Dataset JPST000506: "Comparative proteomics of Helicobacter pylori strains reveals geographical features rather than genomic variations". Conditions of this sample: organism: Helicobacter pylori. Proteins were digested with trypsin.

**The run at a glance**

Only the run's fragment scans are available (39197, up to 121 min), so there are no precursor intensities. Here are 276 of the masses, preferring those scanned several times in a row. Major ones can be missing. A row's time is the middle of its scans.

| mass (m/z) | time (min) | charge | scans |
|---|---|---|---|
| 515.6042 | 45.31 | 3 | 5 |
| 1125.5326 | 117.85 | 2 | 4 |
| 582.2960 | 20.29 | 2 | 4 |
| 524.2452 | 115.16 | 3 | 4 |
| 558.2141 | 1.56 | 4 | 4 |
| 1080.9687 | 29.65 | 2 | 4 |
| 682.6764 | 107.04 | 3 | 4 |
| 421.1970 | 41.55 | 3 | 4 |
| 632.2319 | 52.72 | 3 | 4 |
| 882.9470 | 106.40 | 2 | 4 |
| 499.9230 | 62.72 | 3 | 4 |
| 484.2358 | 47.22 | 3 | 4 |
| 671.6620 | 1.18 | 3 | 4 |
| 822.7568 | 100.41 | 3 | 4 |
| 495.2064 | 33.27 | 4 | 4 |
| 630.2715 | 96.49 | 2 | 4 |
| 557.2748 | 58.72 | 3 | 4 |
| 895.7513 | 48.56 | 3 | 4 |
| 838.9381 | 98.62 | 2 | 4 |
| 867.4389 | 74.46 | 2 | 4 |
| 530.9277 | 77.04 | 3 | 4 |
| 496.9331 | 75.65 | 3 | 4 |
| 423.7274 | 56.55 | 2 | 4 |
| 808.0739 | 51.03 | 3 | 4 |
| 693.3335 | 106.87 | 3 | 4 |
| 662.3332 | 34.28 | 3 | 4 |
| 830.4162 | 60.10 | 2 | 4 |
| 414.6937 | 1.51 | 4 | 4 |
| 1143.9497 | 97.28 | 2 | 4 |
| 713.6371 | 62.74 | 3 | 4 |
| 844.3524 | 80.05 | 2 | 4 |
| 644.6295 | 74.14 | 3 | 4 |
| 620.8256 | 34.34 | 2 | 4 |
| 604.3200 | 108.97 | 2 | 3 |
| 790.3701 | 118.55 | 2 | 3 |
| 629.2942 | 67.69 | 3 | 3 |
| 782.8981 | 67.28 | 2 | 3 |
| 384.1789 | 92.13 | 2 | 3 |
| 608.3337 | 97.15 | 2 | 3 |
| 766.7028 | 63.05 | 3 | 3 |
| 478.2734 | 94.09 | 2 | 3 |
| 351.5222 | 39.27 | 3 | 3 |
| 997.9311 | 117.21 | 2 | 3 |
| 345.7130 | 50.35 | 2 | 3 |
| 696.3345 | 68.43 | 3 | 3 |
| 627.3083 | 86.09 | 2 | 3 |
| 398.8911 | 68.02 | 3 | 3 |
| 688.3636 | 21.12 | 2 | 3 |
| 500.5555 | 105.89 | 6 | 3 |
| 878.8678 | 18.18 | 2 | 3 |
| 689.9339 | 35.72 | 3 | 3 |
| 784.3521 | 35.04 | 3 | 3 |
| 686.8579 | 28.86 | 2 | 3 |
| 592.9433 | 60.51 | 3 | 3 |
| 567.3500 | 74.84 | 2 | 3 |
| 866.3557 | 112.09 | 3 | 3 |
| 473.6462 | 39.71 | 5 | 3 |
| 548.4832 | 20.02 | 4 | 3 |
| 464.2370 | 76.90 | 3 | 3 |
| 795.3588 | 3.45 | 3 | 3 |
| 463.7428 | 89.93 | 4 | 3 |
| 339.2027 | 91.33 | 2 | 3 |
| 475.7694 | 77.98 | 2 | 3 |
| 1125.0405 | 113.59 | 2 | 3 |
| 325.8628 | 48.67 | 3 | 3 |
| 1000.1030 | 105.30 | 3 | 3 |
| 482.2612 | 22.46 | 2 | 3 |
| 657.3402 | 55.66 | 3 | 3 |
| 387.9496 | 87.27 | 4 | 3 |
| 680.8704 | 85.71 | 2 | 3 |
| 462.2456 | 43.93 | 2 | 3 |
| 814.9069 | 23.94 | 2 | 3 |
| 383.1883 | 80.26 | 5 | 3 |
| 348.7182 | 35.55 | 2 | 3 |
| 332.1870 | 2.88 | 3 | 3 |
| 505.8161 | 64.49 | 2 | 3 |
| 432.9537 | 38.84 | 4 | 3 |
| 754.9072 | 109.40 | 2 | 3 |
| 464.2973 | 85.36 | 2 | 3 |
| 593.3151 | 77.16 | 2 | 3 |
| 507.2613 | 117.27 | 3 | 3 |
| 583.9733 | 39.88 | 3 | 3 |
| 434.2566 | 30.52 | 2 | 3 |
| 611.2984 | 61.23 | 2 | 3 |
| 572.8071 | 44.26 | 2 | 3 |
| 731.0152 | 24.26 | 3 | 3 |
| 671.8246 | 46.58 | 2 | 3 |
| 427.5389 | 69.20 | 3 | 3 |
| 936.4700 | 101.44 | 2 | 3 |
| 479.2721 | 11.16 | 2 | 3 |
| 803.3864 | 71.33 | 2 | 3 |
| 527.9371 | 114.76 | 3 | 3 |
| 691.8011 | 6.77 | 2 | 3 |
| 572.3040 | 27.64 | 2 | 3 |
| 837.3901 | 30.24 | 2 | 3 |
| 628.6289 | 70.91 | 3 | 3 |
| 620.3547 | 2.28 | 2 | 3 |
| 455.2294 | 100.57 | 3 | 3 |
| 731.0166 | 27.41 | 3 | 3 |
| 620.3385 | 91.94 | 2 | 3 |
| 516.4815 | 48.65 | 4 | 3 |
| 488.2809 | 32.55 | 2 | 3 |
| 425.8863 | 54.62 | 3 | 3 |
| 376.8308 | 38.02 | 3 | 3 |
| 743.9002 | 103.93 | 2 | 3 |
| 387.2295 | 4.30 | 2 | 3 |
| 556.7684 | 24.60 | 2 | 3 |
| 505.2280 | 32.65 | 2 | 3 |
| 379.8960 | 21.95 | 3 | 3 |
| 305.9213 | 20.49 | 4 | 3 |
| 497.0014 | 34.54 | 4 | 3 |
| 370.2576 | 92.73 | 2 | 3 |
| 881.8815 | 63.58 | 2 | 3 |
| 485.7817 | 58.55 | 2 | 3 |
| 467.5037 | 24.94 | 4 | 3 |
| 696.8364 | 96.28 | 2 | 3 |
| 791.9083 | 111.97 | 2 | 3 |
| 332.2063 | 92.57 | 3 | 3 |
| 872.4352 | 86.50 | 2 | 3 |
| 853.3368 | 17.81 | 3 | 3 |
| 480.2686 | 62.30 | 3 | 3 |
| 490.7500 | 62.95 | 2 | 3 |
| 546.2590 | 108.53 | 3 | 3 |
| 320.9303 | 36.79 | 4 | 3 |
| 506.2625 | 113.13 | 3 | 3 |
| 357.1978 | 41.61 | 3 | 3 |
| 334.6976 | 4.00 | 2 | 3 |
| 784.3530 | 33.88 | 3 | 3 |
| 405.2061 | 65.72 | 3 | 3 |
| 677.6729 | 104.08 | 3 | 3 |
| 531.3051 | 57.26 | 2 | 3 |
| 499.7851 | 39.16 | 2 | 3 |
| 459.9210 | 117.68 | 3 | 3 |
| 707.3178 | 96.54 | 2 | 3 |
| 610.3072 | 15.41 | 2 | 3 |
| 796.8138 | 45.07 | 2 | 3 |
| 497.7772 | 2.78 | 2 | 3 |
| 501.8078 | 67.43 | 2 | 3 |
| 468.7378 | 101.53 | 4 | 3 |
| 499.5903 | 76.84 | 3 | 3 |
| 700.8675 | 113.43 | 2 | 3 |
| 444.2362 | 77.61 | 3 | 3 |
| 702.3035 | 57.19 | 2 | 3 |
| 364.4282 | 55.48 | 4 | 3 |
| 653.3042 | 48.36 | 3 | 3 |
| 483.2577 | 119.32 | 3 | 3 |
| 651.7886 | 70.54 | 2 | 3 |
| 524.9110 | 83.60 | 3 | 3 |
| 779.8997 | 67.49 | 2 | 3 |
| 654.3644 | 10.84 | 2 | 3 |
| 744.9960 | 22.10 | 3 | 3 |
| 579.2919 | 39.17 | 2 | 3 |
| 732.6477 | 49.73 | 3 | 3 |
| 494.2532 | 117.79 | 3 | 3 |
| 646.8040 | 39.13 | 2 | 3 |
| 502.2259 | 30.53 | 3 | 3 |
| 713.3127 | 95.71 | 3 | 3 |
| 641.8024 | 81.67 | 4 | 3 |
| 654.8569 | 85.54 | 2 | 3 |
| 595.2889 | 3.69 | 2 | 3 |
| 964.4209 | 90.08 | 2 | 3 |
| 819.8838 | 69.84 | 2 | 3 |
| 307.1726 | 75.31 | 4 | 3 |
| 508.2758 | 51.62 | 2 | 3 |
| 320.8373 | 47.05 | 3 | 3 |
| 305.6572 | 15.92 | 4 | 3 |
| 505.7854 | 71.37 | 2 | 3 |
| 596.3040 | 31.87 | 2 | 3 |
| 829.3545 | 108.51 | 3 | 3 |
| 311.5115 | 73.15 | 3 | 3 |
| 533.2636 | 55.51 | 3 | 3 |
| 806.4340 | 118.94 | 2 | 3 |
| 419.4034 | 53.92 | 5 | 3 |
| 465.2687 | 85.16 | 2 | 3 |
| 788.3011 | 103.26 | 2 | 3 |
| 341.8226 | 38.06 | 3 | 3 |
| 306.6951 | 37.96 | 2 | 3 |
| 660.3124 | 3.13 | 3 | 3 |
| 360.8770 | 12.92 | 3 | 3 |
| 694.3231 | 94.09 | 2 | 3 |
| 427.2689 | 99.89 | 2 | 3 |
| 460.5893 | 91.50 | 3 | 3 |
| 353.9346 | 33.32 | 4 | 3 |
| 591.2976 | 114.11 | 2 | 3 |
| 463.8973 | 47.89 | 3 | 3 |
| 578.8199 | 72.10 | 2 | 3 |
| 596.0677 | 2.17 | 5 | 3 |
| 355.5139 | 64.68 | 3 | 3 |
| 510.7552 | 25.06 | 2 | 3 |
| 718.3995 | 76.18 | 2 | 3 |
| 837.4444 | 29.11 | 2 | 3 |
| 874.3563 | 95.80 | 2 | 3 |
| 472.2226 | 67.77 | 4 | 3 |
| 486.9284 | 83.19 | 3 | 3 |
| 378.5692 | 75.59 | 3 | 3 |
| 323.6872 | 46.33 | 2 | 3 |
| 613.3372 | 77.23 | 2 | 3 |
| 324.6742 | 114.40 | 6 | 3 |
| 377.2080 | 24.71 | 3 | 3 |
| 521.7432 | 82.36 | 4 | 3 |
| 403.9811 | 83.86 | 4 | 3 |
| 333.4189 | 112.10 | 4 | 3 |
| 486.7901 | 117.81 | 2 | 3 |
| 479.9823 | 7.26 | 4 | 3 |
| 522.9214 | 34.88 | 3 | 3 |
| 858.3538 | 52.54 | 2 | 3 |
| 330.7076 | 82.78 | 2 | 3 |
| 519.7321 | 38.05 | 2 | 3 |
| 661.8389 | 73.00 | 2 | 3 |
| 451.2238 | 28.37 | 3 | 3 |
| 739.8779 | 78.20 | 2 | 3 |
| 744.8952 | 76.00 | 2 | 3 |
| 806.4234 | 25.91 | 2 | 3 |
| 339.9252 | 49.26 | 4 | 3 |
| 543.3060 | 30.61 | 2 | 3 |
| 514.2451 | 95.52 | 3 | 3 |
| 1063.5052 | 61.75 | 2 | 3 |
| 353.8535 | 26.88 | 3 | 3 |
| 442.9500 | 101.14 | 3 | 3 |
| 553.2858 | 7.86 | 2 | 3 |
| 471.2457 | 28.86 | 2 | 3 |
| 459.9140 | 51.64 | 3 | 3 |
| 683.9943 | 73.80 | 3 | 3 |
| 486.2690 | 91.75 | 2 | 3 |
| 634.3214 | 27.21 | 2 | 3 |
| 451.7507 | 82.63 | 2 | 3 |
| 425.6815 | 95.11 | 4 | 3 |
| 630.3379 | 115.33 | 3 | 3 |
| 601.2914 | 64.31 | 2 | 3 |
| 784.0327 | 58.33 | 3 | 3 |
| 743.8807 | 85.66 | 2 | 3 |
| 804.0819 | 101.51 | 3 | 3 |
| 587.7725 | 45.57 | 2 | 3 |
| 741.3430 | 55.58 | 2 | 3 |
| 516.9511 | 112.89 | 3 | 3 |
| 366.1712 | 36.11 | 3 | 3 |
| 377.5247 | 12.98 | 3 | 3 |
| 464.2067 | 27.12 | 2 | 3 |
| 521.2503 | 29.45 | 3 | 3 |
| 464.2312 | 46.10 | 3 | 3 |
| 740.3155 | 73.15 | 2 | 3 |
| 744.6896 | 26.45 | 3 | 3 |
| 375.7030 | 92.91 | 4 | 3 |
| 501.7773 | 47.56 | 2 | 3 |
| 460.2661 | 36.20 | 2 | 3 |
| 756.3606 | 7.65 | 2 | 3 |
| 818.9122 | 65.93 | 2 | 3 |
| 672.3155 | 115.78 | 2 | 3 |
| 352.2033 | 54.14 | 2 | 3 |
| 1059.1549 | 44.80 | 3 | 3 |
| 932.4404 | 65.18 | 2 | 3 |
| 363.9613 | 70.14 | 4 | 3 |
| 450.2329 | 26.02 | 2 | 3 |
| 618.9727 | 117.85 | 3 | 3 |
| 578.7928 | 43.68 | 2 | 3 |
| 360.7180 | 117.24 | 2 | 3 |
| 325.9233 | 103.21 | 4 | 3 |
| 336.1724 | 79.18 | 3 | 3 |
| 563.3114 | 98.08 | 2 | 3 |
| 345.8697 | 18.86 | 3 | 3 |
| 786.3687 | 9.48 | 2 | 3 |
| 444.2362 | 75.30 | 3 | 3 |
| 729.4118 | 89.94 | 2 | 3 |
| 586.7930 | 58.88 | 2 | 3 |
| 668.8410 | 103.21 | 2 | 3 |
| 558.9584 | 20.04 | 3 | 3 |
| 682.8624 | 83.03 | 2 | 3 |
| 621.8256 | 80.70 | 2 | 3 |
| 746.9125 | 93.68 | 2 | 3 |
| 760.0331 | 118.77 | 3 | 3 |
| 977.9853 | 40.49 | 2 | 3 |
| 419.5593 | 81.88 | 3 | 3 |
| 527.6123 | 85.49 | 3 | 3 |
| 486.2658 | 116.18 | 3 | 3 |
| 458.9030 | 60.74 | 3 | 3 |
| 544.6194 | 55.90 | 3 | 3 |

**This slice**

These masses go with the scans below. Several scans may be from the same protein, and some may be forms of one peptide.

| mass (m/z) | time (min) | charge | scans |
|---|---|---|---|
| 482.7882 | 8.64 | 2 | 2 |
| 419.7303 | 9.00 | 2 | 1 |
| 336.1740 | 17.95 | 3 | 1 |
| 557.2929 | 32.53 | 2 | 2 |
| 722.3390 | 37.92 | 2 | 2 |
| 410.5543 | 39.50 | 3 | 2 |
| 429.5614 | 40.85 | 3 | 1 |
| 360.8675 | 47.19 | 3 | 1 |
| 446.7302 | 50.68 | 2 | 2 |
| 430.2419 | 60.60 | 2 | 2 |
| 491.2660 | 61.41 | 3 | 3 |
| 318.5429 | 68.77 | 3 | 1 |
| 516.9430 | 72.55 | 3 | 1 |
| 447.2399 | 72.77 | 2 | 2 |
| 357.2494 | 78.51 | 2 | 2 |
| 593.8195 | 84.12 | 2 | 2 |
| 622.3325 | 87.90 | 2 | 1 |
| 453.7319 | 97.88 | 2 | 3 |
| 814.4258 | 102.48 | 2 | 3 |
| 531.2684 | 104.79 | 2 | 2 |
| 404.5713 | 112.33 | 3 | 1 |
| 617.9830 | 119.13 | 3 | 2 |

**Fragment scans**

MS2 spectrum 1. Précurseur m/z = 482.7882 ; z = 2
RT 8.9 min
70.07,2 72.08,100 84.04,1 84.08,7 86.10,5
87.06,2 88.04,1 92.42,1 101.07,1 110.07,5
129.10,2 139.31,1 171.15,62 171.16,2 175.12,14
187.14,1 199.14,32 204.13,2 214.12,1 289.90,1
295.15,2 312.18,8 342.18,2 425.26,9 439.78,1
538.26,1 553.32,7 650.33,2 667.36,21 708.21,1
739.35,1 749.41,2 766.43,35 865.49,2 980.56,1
Explained peaks: 175.12 y1 +R; 312.18 y2 +H; 425.26 y3 +L; 553.32 y4 +Q; 667.36 y5 +N; 766.43 y6 +V; 865.49 y7 +V; 199.14 b2 +VV; 295.15 y2-NH3; 650.33 y5-NH3; 749.41 y6-NH3; 171.15 a2; 214.12 int(VN); 342.18 int(VNQ); 72.08 Imm-V; 84.04 Imm-Q-NH3; 86.10 Imm-L/I; 87.06 Imm-N; 101.07 Imm-Q; 110.07 Imm-H
Best match: VVVNQLHR
Match probability: 0.99
Source protein: Bifunctional DNA-directed RNA polymerase subunit beta-beta' (rpoBC, O25806)

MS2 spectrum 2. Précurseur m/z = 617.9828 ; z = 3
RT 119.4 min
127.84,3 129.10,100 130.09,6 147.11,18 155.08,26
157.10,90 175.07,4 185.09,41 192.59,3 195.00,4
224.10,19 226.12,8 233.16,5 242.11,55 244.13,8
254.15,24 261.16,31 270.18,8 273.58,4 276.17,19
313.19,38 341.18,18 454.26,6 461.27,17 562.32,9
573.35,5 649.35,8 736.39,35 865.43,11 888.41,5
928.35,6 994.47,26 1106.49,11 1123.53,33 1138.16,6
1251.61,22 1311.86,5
Explained peaks: 147.11 y1 +K; 261.16 y2 +N; 461.27 y4 +SL; 562.32 y5 +T; 649.35 y6 +S; 736.39 y7 +S; 865.43 y8 +E; 994.47 y9 +E; 1123.53 y10 +E; 1251.61 y11 +K; 185.09 b2 +SP; 242.11 b3 +G; 341.18 b4 +V; 454.26 b5 +I; 129.10 y1-H2O; 130.09 y1-NH3; 244.13 y2-NH3; 1106.49 y10-NH3; 224.10 b3-H2O; 157.10 a2; 313.19 a4; 155.08 int(PG); 175.07 int(SS); 254.15 int(PGV); 270.18 int(GVI); 276.17 int(FK)
Best match: SPGVIFKEEESSTSLNK
Match probability: 0.99
Source protein: Bifunctional DNA-directed RNA polymerase subunit beta-beta' (rpoBC, O25806)

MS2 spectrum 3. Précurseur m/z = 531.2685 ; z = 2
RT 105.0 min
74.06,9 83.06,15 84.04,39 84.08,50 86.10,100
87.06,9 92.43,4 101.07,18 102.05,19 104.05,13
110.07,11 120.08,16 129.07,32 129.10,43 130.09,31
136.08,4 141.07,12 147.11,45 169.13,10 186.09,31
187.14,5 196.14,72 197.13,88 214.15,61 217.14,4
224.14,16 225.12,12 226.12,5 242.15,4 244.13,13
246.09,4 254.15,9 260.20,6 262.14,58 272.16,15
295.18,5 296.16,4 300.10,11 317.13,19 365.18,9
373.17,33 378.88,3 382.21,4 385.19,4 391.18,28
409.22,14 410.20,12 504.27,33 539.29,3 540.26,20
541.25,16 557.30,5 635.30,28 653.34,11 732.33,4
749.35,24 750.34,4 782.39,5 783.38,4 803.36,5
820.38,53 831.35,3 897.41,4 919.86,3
Explained peaks: 147.11 y1 +K; 262.14 y2 +D; 391.18 y3 +E; 504.27 y4 +L; 635.30 y5 +M; 749.35 y6 +N; 820.38 y7 +A; 242.15 b2 +QI; 129.10 y1-H2O; 130.09 y1-NH3; 244.13 y2-H2O; 373.17 y3-H2O; 803.36 y7-NH3; 224.14 b2-H2O; 225.12 b2-NH3; 295.18 b3-H2O; 296.16 b3-NH3; 409.22 b4-H2O; 410.20 b4-NH3; 540.26 b5-H2O; 541.25 b5-NH3; 653.34 b6-H2O; 782.39 b7-H2O; 783.38 b7-NH3; 897.41 b8-H2O; 101.07 a1; 214.15 a2; 186.09 int(AN); 246.09 int(NM); 317.13 int(ANM); 84.04 Imm-E-H2O; 84.08 Imm-K-NH3; 86.10 Imm-L/I; 87.06 Imm-N; 102.05 Imm-E; 104.05 Imm-M
Best match: QIANMLEDK
Match probability: 0.99
Source protein: a variant or close relative of Bifunctional DNA-directed RNA polymerase subunit beta-beta' (rpoBC, O25806)

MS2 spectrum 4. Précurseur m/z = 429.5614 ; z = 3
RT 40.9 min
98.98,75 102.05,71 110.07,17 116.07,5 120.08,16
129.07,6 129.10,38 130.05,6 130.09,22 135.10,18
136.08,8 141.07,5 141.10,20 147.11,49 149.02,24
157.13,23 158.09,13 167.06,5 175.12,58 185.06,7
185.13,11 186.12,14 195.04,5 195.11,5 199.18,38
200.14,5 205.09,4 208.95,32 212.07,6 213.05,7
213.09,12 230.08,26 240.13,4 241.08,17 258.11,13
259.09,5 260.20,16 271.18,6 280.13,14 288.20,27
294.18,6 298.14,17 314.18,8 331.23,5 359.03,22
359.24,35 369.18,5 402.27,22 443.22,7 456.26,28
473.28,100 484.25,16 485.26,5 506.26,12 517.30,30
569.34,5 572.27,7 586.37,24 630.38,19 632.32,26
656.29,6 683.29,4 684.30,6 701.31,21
Explained peaks: 175.12 y1 +R; 288.20 y2 +L; 359.24 y3 +A; 473.28 y4 +N; 586.37 y5 +L; 186.12 b1 +(+57.02)-K; 314.18 b2 +Q; 443.22 b3 +E; 572.27 b4 +E; 701.31 b5 +E; 158.09 y1-NH3; 271.18 y2-NH3; 456.26 y4-NH3; 569.34 y5-NH3; 102.05 Imm-E
Best match: (+57.02)-KQEEELNALR
Match probability: 0.35
Alternative assignments: KQE(+57.02)EELNALR [0.25]; K(+57.02)QEEELNALR [0.15]; KQEE(+57.02)ELNALR [0.10]
Too few site-determining ions to place the modification firmly.
Source protein: DUF904 domain-containing protein (DD776_02260, A0A3N5C890)

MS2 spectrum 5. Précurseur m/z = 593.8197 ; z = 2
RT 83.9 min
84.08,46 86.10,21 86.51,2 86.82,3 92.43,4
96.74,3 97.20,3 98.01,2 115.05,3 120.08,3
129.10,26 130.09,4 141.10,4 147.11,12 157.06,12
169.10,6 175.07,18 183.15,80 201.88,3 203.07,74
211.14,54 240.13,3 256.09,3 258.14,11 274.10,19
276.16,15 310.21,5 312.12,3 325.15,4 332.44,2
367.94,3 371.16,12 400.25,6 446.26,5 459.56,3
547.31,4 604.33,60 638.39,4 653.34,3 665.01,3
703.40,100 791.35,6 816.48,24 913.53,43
Explained peaks: 147.11 y1 +K; 276.16 y2 +E; 446.26 y4 +GI; 547.31 y5 +T; 604.33 y6 +G; 703.40 y7 +V; 816.48 y8 +I; 913.53 y9 +P; 203.07 b2 +SD; 274.10 b3 +A; 371.16 b4 +P; 129.10 y1-H2O; 130.09 y1-NH3; 258.14 y2-H2O; 256.09 b3-H2O; 175.07 a2; 141.10 int(AP-CO); 169.10 int(AP); 183.15 int(PI-CO); 211.14 int(PI); 310.21 int(PIV); 84.08 Imm-K-NH3; 86.10 Imm-L/I
Best match: SDAPIVGTGIEK
Match probability: 0.99
Source protein: Bifunctional DNA-directed RNA polymerase subunit beta-beta' (rpoBC, O25806)

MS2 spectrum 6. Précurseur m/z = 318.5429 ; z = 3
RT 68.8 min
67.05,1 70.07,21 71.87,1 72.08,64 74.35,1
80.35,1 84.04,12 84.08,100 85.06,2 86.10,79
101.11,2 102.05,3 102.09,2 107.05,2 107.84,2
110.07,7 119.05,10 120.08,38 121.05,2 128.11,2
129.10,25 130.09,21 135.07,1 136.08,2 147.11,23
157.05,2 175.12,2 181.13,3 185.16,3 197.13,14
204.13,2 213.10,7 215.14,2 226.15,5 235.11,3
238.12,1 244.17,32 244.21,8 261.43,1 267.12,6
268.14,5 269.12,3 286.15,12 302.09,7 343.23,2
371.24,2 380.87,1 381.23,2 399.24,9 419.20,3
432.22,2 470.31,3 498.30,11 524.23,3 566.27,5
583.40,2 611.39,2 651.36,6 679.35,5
Explained peaks: 147.11 y1 +K; 244.17 y2 +P; 343.23 y3 +V; 286.15 b2 +ER; 399.24 b3 +L; 498.30 b4 +V; 611.39 b5 +L; 129.10 y1-H2O; 130.09 y1-NH3; 226.15 y2-H2O; 268.14 b2-H2O; 269.12 b2-NH3; 135.07 b2-NH3^2; 381.23 b3-H2O; 102.05 a1; 371.24 a3; 470.31 a4; 197.13 int(VP); 70.07 Imm-P; 72.08 Imm-V; 84.04 Imm-E-H2O; 84.08 Imm-K-NH3; 86.10 Imm-L/I; 101.11 Imm-K
Best match: ERLVLVPK
Match probability: 0.99
Source protein: a variant or close relative of DNA polymerase III subunit alpha (dnaE, Q9ZJF9)

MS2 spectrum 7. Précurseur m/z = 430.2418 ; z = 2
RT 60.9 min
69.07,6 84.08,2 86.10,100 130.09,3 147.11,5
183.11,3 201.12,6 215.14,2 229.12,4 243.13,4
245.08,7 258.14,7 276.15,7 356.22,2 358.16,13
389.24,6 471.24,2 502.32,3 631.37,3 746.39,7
Explained peaks: 147.11 y1 +K; 276.15 y2 +E; 389.24 y3 +I; 502.32 y4 +L; 631.37 y5 +E; 746.39 y6 +D; 229.12 b2 +ID; 358.16 b3 +E; 471.24 b4 +L; 130.09 y1-NH3; 258.14 y2-H2O; 201.12 a2; 215.14 int(EL-CO); 243.13 int(EL); 245.08 int(DE); 356.22 int(ELI); 84.08 Imm-K-NH3; 86.10 Imm-L/I
Best match: IDELIEK
Match probability: 0.99
Source protein: DUF904 domain-containing protein (DD776_02260, A0A3N5C890)

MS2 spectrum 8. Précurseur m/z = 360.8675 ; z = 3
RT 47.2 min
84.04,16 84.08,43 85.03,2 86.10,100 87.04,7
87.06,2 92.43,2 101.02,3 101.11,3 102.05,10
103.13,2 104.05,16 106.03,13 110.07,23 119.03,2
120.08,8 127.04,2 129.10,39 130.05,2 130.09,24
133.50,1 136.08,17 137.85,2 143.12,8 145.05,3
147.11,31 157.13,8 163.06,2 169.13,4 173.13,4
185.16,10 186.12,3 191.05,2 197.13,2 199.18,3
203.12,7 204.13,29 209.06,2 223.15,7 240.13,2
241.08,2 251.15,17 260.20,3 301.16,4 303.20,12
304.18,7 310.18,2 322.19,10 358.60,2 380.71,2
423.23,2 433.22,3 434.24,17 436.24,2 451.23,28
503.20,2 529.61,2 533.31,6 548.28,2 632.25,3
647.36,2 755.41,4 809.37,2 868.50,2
Explained peaks: 147.11 y1 +K; 204.13 y2 +G; 303.20 y3 +V; 434.24 y4 +M; 533.31 y5 +V; 251.15 b2 +HL; 322.19 b3 +A; 451.23 b4 +E; 548.28 b5 +P; 129.10 y1-H2O; 130.09 y1-NH3; 186.12 y2-H2O; 304.18 b3-H2O; 433.22 b4-H2O; 223.15 a2; 423.23 a4; 169.13 int(PV-CO); 197.13 int(PV); 84.04 Imm-E-H2O; 84.08 Imm-K-NH3; 86.10 Imm-L/I; 101.11 Imm-K; 102.05 Imm-E; 104.05 Imm-M; 110.07 Imm-H
Best match: HLAEPVMVGK
Match probability: 0.99
Source protein: Bifunctional DNA-directed RNA polymerase subunit beta-beta' (rpoBC, O25806)

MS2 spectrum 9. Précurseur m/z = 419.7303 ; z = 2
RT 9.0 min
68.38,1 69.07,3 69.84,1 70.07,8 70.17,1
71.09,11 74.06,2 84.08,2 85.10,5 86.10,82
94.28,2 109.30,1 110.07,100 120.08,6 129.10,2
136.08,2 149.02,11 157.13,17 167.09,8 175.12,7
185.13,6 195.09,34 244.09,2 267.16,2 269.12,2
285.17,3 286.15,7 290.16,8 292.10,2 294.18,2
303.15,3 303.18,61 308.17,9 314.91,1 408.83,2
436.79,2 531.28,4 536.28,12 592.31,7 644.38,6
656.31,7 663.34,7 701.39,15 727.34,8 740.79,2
Explained peaks: 175.12 y1 +R; 303.18 y2 +Q; 531.28 y4 +LD; 644.38 y5 +I; 701.39 y6 +G; 195.09 b2 +HG; 308.17 b3 +I; 536.28 b5 +LD; 285.17 y2-H2O; 286.15 y2-NH3; 290.16 b3-H2O; 167.09 a2; 244.09 int(DQ); 86.10 Imm-L/I; 110.07 Imm-H
Best match: HGILDQR
Match probability: 0.99
Source protein: DNA polymerase III subunit alpha (dnaE, Q9ZJF9)

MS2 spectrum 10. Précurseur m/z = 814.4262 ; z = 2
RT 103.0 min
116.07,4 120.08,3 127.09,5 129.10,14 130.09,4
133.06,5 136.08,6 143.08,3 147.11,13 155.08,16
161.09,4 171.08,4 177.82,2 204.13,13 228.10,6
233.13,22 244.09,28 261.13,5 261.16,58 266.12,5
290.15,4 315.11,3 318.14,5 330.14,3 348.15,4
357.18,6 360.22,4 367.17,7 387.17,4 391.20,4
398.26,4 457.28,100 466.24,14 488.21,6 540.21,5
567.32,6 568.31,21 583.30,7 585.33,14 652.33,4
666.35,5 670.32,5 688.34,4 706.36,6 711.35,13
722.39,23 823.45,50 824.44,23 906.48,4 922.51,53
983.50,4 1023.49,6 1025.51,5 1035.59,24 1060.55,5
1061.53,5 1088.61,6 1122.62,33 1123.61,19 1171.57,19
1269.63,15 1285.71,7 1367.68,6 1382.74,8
Explained peaks: 147.11 y1 +K; 204.13 y2 +G; 261.16 y3 +G; 360.22 y4 +V; 457.28 y5 +P; 585.33 y6 +Q; 722.39 y7 +H; 823.45 y8 +T; 922.51 y9 +V; 1035.59 y10 +L; 1122.62 y11 +S; 1382.74 y13 +PY; 1171.57 b11; 129.10 y1-H2O; 130.09 y1-NH3; 568.31 y6-NH3; 171.08 b2-H2O; 228.10 b3-H2O; 488.21 b5-H2O; 688.34 b7-H2O; 161.09 a2; 127.09 int(GP-CO); 155.08 int(GP); 233.13 int(PY-CO); 261.13 int(PY); 266.12 int(HQ); 318.14 int(GPY); 330.14 int(PYS-H2O); 348.15 int(PYS); 367.17 int(THQ); 466.24 int(VTHQ); 136.08 Imm-Y
Best match: STGPYSLVTHQPVGGK
Match probability: 0.99
Source protein: Bifunctional DNA-directed RNA polymerase subunit beta-beta' (rpoBC, O25806)

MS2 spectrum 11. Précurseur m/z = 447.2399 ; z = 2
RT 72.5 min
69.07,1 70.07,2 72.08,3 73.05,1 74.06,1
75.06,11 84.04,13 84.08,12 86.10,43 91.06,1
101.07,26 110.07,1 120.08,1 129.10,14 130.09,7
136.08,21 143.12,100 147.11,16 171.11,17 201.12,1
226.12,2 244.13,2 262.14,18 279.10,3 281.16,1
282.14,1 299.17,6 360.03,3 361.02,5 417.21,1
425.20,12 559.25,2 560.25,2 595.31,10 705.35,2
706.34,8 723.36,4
Explained peaks: 147.11 y1 +K; 262.14 y2 +D; 425.20 y3 +Y; 595.31 y5 +GL; 723.36 y6 +Q; 171.11 b2 +GI; 299.17 b3 +Q; 129.10 y1-H2O; 130.09 y1-NH3; 244.13 y2-H2O; 705.35 y6-H2O; 706.34 y6-NH3; 281.16 b3-H2O; 282.14 b3-NH3; 143.12 a2; 279.10 int(YD); 84.04 Imm-Q-NH3; 84.08 Imm-K-NH3; 86.10 Imm-L/I; 101.07 Imm-Q; 136.08 Imm-Y
Best match: GIQGLYDK
Match probability: 0.99
Source protein: DUF904 domain-containing protein (DD776_02260, A0A3N5C890)

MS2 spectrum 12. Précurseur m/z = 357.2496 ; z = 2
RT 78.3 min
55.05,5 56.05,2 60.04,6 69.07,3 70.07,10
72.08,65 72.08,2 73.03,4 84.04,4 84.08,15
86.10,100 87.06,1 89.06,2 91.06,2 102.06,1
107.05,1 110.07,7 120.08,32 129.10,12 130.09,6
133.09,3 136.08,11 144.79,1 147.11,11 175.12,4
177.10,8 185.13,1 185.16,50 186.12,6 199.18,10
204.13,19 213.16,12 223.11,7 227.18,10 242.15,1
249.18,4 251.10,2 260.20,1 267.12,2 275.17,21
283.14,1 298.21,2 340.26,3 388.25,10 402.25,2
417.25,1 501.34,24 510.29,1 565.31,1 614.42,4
Explained peaks: 147.11 y1 +K; 204.13 y2 +G; 275.17 y3 +A; 388.25 y4 +L; 501.34 y5 +L; 614.42 y6 +I; 213.16 b2 +VI; 129.10 y1-H2O; 130.09 y1-NH3; 186.12 y2-H2O; 185.16 a2; 185.13 int(LA); 199.18 int(IL-CO); 227.18 int(IL); 242.15 int(LAG); 298.21 int(LLA); 340.26 int(ILL); 72.08 Imm-V; 84.08 Imm-K-NH3; 86.10 Imm-L/I
Best match: VILLAGK
Match probability: 0.99
Source protein: Bifunctional DNA-directed RNA polymerase subunit beta-beta' (rpoBC, O25806)

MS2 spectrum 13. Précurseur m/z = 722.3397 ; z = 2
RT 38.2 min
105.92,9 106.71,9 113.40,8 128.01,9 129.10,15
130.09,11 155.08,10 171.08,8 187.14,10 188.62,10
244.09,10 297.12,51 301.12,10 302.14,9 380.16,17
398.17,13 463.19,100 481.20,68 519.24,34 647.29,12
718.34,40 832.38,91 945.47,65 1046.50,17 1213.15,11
Explained peaks: 519.24 y4; 647.29 y5 +Q; 718.34 y6 +A; 832.38 y7 +N; 945.47 y8 +L; 1046.50 y9 +T; 297.12 b3 +(-17.03)-QAN; 398.17 b4 +T; 129.10 y1-H2O; 130.09 y1-NH3; 380.16 b4-H2O; 481.20 b5-H2O; 155.08 a2; 244.09 int(NE)
Best match: (-17.03)-QANTTLNAQNEEK
Match probability: 0.99
Source protein: DUF904 domain-containing protein (DD776_02260, A0A3N5C890)

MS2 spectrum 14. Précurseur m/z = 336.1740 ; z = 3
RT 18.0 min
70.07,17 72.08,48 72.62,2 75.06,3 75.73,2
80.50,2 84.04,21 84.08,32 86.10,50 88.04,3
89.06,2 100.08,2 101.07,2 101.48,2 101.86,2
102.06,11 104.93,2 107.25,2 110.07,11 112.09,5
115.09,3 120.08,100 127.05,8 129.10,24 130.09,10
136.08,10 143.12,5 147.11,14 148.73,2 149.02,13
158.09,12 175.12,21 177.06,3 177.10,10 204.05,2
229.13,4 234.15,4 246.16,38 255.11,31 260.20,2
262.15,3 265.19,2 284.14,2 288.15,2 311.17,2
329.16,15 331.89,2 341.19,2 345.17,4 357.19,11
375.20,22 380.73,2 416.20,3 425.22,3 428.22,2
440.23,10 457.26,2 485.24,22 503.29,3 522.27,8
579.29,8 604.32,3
Explained peaks: 175.12 y1 +R; 246.16 y2 +A; 375.20 y3 +E; 522.27 y4 +F; 579.29 y5 +G; 329.16 b2 +(+57.02)-DR; 428.22 b3 +V; 485.24 b4 +G; 158.09 y1-NH3; 229.13 y2-NH3; 357.19 y3-H2O; 72.08 Imm-V; 84.04 Imm-E-H2O; 88.04 Imm-D; 102.06 Imm-E; 112.09 Imm-R-NH3; 120.08 Imm-F
Best match: (+57.02)-DRVGFEAR
Match probability: 0.55
Alternative assignments: D(+57.02)RVGFEAR [0.10]
Too few site-determining ions to place the modification firmly.
Source protein: Bifunctional DNA-directed RNA polymerase subunit beta-beta' (rpoBC, O25806), if the peptide is right

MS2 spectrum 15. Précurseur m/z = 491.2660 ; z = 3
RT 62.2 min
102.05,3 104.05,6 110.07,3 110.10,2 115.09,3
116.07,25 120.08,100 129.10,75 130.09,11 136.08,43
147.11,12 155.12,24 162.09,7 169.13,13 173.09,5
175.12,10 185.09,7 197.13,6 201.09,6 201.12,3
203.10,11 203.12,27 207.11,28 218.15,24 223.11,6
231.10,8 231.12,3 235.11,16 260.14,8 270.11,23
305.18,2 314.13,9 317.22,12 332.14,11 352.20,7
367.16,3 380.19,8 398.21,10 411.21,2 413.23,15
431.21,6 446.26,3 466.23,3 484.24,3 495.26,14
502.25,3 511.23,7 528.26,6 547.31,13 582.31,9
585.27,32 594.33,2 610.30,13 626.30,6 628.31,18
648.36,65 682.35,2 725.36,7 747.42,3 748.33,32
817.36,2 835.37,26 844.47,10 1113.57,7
Explained peaks: 147.11 y1 +K; 218.15 y2 +A; 317.22 y3 +V; 446.26 y4 +E; 547.31 y5 +T; 648.36 y6 +T; 747.42 y7 +V; 844.47 y8 +P; 1113.57 y11 +PGD; 231.12 b2 +VM; 628.31 b6; 725.36 b7 +P; 129.10 y1-H2O; 130.09 y1-NH3; 201.12 y2-NH3; 610.30 b6-H2O; 203.12 a2; 270.11 int(PGD); 314.13 int(TTE-H2O); 332.14 int(TTE); 367.16 int(PGDP); 398.21 int(KPGD); 431.21 int(VTTE); 466.23 int(PGDPV); 102.05 Imm-E; 104.05 Imm-M
Best match: VMKPGDPVTTEVAK
Match probability: 0.99
Source protein: Bifunctional DNA-directed RNA polymerase subunit beta-beta' (rpoBC, O25806)

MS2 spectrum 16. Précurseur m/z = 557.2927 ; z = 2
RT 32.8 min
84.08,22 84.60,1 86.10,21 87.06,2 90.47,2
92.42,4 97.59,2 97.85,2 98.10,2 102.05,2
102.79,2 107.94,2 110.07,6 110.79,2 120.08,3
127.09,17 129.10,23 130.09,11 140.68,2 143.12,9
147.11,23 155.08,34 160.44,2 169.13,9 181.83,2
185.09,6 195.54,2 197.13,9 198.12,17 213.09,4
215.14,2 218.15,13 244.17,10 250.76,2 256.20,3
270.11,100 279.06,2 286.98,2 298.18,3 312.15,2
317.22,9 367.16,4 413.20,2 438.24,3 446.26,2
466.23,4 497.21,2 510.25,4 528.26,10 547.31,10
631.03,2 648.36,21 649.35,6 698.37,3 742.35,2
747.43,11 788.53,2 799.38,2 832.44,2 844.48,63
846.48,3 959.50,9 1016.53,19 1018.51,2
Compared with scan 15, this peptide measures about 358.21 Da lighter. Shared peaks include that scan's y1, y2, y3, y4, y5, y6, y7 and y8. Shifted by that mass: scan 15's b6 to 270.11 (b3 here), b7 to 367.16 (b4 here).
Explained peaks: 147.11 y1 +K; 218.15 y2 +A; 317.22 y3 +V; 446.26 y4 +E; 547.31 y5 +T; 648.36 y6 +T; 747.43 y7 +V; 844.48 y8 +P; 959.50 y9 +D; 1016.53 y10 +G; 155.08 b2 +PG; 270.11 b3 +D; 367.16 b4 +P; 466.23 b5 +V; 129.10 y1-H2O; 130.09 y1-NH3; 127.09 a2; 438.24 a5; 169.13 int(PV-CO); 185.09 int(DP-CO); 197.13 int(PV); 213.09 int(DP); 298.18 int(PVT); 312.15 int(DPV); 413.20 int(DPVT); 528.26 int(PVTTE); 84.08 Imm-K-NH3; 102.05 Imm-E
Best match: PGDPVTTEVAK
Match probability: 0.99
Source protein: Bifunctional DNA-directed RNA polymerase subunit beta-beta' (rpoBC, O25806)

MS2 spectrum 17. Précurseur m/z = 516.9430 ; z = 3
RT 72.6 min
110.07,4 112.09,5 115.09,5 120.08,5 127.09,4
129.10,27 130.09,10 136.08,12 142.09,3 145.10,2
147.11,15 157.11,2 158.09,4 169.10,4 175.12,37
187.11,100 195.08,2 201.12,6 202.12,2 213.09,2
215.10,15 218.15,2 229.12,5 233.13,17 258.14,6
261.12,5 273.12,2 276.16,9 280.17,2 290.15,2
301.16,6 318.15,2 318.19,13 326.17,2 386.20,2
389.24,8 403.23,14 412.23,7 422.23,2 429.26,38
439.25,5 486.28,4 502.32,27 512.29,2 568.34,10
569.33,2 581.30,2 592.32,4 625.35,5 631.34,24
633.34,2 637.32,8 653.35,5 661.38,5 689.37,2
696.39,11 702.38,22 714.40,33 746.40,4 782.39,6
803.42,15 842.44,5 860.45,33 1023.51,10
Explained peaks: 175.12 y1 +R; 290.15 y2 +D; 403.23 y3 +L; 631.34 y5 +DI; 702.38 y6 +A; 803.42 y7 +T; 860.45 y8 +G; 1023.51 y9 +Y; 653.35 y12^2 +GKP; 301.16 b3 +RSG; 429.26 b4 +K; 689.37 b6 +PY; 746.40 b7 +G; 157.11 y1-H2O; 158.09 y1-NH3; 273.12 y2-NH3; 386.20 y3-NH3; 842.44 y8-H2O; 412.23 b4-NH3; 661.38 a6; 112.09 Imm-R-NH3; 136.08 Imm-Y
Best match: RSGKPYGTADILDR
Match probability: 0.99
Source protein: DNA polymerase III subunit alpha (dnaE, Q9ZJF9)

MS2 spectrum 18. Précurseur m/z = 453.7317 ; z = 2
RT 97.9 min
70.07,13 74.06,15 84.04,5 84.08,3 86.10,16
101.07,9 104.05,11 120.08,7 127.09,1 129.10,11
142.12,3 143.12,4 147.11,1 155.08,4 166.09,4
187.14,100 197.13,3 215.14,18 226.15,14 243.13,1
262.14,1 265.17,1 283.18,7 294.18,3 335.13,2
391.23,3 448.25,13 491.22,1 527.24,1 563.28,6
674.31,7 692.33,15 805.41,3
Explained peaks: 166.09 y1 +F; 294.18 y2 +K; 391.23 y3 +P; 448.25 y4 +G; 563.28 y5 +D; 692.33 y6 +E; 805.41 y7 +L; 215.14 b2 +TL; 674.31 y6-H2O; 197.13 b2-H2O; 74.06 a1; 187.14 a2; 127.09 int(GP-CO); 155.08 int(GP); 226.15 int(PK); 243.13 int(LE); 283.18 int(GPK); 70.07 Imm-P; 84.04 Imm-E-H2O; 84.08 Imm-K-NH3; 86.10 Imm-L/I; 120.08 Imm-F
Best match: TLEDGPKF
Match probability: 0.99
Source protein: a variant or close relative of Bifunctional DNA-directed RNA polymerase subunit beta-beta' (rpoBC, O25806)

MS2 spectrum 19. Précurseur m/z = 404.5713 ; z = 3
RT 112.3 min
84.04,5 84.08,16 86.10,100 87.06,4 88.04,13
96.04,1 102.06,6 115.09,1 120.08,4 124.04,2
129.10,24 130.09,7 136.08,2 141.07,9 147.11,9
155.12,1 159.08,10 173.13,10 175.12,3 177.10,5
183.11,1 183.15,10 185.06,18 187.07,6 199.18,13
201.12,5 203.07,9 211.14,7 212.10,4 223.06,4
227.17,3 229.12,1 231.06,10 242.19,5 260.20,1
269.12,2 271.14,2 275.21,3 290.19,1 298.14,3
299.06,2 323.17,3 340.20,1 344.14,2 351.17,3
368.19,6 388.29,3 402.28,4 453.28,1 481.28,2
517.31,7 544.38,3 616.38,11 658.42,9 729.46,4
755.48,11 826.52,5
Explained peaks: 147.11 y1 +K; 275.21 y2 +K; 388.29 y3 +I; 544.38 y5 +GV; 658.42 y6 +N; 755.48 y7 +P; 231.06 b2 +DD; 344.14 b3 +I; 129.10 y1-H2O; 130.09 y1-NH3; 88.04 a1; 203.07 a2; 183.15 int(LP-CO); 199.18 int(IL-CO); 201.12 int(DI-CO); 211.14 int(LP); 212.10 int(PN); 227.17 int(IL); 229.12 int(DI); 242.19 int(IK); 269.12 int(PNG); 271.14 int(NGV); 368.19 int(PNGV); 481.28 int(PNGVI); 84.08 Imm-K-NH3; 86.10 Imm-L/I; 87.06 Imm-N
Best match: DDILPNGVIKK
Match probability: 0.99
Source protein: Bifunctional DNA-directed RNA polymerase subunit beta-beta' (rpoBC, O25806)

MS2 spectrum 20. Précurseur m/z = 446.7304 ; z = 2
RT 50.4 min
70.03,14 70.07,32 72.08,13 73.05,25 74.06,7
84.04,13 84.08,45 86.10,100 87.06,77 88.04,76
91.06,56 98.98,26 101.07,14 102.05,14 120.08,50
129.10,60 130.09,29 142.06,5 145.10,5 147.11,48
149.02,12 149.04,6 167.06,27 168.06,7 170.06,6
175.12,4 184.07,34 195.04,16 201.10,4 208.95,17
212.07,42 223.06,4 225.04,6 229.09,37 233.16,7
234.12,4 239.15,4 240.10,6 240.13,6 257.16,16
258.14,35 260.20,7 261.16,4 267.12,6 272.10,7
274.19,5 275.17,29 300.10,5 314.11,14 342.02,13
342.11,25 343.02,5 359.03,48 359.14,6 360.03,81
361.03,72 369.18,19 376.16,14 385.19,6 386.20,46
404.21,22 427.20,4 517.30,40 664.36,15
Explained peaks: 147.11 y1 +K; 275.17 y2 +Q; 404.21 y3 +E; 517.30 y4 +L; 664.36 y5 +F; 229.09 b2 +NN; 376.16 b3 +F; 129.10 y1-H2O; 130.09 y1-NH3; 257.16 y2-H2O; 258.14 y2-NH3; 386.20 y3-H2O; 212.07 b2-NH3; 359.14 b3-NH3; 87.06 a1; 201.10 a2; 84.04 Imm-E-H2O; 84.08 Imm-K-NH3; 86.10 Imm-L/I; 101.07 Imm-Q; 102.05 Imm-E; 120.08 Imm-F
Best match: NNFLEQK
Match probability: 0.98
Source protein: Bifunctional DNA-directed RNA polymerase subunit beta-beta' (rpoBC, O25806)

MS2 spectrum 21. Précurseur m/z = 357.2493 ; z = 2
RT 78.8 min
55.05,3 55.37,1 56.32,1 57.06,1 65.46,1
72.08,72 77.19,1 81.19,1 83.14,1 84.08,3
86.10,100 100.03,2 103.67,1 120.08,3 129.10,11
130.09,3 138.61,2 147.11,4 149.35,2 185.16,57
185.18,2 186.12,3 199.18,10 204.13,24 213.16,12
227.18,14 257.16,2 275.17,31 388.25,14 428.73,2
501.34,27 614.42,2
Same precursor as scan 12. Shared peaks include that scan's b2, y1, y2, y3, y4, y5 and y6.
Explained peaks: 147.11 y1 +K; 204.13 y2 +G; 275.17 y3 +A; 388.25 y4 +L; 501.34 y5 +L; 614.42 y6 +I; 213.16 b2 +VI; 129.10 y1-H2O; 130.09 y1-NH3; 186.12 y2-H2O; 257.16 y3-H2O; 185.16 a2; 199.18 int(IL-CO); 227.18 int(IL); 72.08 Imm-V; 84.08 Imm-K-NH3; 86.10 Imm-L/I
Best match: VILLAGK
Match probability: 0.99
Source protein: Bifunctional DNA-directed RNA polymerase subunit beta-beta' (rpoBC, O25806)

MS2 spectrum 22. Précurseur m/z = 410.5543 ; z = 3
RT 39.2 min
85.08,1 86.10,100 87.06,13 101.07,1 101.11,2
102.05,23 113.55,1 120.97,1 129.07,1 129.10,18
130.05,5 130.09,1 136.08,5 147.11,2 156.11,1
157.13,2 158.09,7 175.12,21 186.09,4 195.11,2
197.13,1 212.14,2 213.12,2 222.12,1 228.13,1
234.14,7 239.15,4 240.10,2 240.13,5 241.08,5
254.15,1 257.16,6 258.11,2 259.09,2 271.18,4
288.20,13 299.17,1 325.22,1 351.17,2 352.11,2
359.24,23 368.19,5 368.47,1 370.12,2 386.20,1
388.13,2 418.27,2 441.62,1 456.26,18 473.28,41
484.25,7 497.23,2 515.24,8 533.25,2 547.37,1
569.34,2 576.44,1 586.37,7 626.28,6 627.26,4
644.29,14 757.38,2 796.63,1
Explained peaks: 175.12 y1 +R; 288.20 y2 +L; 359.24 y3 +A; 473.28 y4 +N; 586.37 y5 +L; 257.16 b2 +KQ; 386.20 b3 +E; 515.24 b4 +E; 644.29 b5 +E; 757.38 b6 +L; 158.09 y1-NH3; 271.18 y2-NH3; 456.26 y4-NH3; 569.34 y5-NH3; 239.15 b2-H2O; 240.13 b2-NH3; 368.19 b3-H2O; 497.23 b4-H2O; 626.28 b5-H2O; 627.26 b5-NH3; 101.11 a1; 186.09 int(NA); 228.13 int(LN); 240.10 int(QE-H2O); 241.08 int(EE-H2O); 258.11 int(QE); 259.09 int(EE); 299.17 int(LNA); 370.12 int(EEE-H2O); 388.13 int(EEE); 86.10 Imm-L/I; 87.06 Imm-N; 101.07 Imm-Q; 102.05 Imm-E
Best match: KQEEELNALR
Match probability: 0.99
Source protein: DUF904 domain-containing protein (DD776_02260, A0A3N5C890)

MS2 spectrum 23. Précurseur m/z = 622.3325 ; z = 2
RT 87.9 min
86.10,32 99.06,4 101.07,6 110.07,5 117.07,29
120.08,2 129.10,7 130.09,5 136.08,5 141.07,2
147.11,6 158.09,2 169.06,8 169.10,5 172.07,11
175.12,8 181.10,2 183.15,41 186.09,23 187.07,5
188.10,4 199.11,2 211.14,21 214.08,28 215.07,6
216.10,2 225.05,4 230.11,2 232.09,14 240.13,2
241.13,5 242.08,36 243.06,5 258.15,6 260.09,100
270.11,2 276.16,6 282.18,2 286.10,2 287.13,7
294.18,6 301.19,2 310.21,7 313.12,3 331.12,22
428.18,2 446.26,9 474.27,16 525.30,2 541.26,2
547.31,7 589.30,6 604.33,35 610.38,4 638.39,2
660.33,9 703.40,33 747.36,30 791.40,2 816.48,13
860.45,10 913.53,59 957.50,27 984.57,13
Compared with scan 5, this peptide measures about 57.03 Da heavier. The peaks in common include that scan's y1, y2, y4, y5, y6, y7, y8 and y9. Moved by the same mass: scan 5's b2 to 260.09, b3 to 331.12, b4 to 428.18.
Explained peaks: 147.11 y1 +K; 276.16 y2 +E; 446.26 y4 +GI; 547.31 y5 +T; 604.33 y6 +G; 703.40 y7 +V; 816.48 y8 +I; 913.53 y9 +P; 984.57 y10 +A; 260.09 b2 +(+57.02)-SD; 331.12 b3 +A; 428.18 b4 +P; 541.26 b5 +I; 129.10 y1-H2O; 130.09 y1-NH3; 258.15 y2-H2O; 242.08 b2-H2O; 313.12 b3-H2O; 117.07 a1; 232.09 a2; 169.10 int(AP); 183.15 int(PI-CO); 187.07 int(DA); 211.14 int(PI); 216.10 int(GTG); 282.18 int(API); 310.21 int(PIV); 525.30 int(PIVGTG); 86.10 Imm-L/I
Best match: (+57.02)-SDAPIVGTGIEK
Match probability: 0.65
Alternative assignments: SD(+57.02)APIVGTGIEK [0.10]
Too few site-determining ions to place the modification firmly.
Source protein: Bifunctional DNA-directed RNA polymerase subunit beta-beta' (rpoBC, O25806), if the peptide is right

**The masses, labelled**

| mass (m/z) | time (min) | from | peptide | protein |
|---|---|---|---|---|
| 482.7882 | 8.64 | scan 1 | VVVNQLHR | rpoBC |
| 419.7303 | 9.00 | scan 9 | HGILDQR | dnaE |
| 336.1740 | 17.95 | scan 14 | (+57.02)-DRVGFEAR (uncertain) | rpoBC, if the peptide is right |
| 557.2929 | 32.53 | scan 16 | PGDPVTTEVAK | rpoBC |
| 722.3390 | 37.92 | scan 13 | (-17.03)-QANTTLNAQNEEK | DUF904 domain-containing protein (A0A3N5C890) |
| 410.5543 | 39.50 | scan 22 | KQEEELNALR | DUF904 domain-containing protein (A0A3N5C890) |
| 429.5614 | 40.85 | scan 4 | (+57.02)-KQEEELNALR (site uncertain) | DUF904 domain-containing protein (A0A3N5C890) |
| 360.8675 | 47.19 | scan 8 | HLAEPVMVGK | rpoBC |
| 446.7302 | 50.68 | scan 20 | NNFLEQK | rpoBC |
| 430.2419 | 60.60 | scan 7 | IDELIEK | DUF904 domain-containing protein (A0A3N5C890) |
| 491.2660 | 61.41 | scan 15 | VMKPGDPVTTEVAK | rpoBC |
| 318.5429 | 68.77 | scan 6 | ERLVLVPK | a variant or close relative of dnaE |
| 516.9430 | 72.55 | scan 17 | RSGKPYGTADILDR | dnaE |
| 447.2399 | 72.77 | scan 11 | GIQGLYDK | DUF904 domain-containing protein (A0A3N5C890) |
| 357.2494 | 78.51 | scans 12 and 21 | VILLAGK | rpoBC |
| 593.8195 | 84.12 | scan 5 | SDAPIVGTGIEK | rpoBC |
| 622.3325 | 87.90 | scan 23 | (+57.02)-SDAPIVGTGIEK (uncertain) | rpoBC, if the peptide is right |
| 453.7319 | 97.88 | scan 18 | TLEDGPKF | a variant or close relative of rpoBC |
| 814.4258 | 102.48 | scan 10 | STGPYSLVTHQPVGGK | rpoBC |
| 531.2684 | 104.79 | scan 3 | QIANMLEDK | a variant or close relative of rpoBC |
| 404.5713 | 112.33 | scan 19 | DDILPNGVIKK | rpoBC |
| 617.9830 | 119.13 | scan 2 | SPGVIFKEEESSTSLNK | rpoBC |

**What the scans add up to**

- Scans 1, 2, 3, 5, 8, 10, 12, 15, 16, 18, 19, 20 and 21: 12 peptides of Bifunctional DNA-directed RNA polymerase subunit beta-beta' (rpoBC, O25806) or of its close relatives. Scans 14 and 23 may belong here too.
- Scans 4, 7, 11, 13 and 22: 4 peptides of DUF904 domain-containing protein (DD776_02260, A0A3N5C890). These scans cover residues 15-21, 24-46 and 63-70 of its 78 residues.
- Scans 6, 9 and 17: 3 peptides of DNA polymerase III subunit alpha (dnaE, Q9ZJF9) or of its close relatives.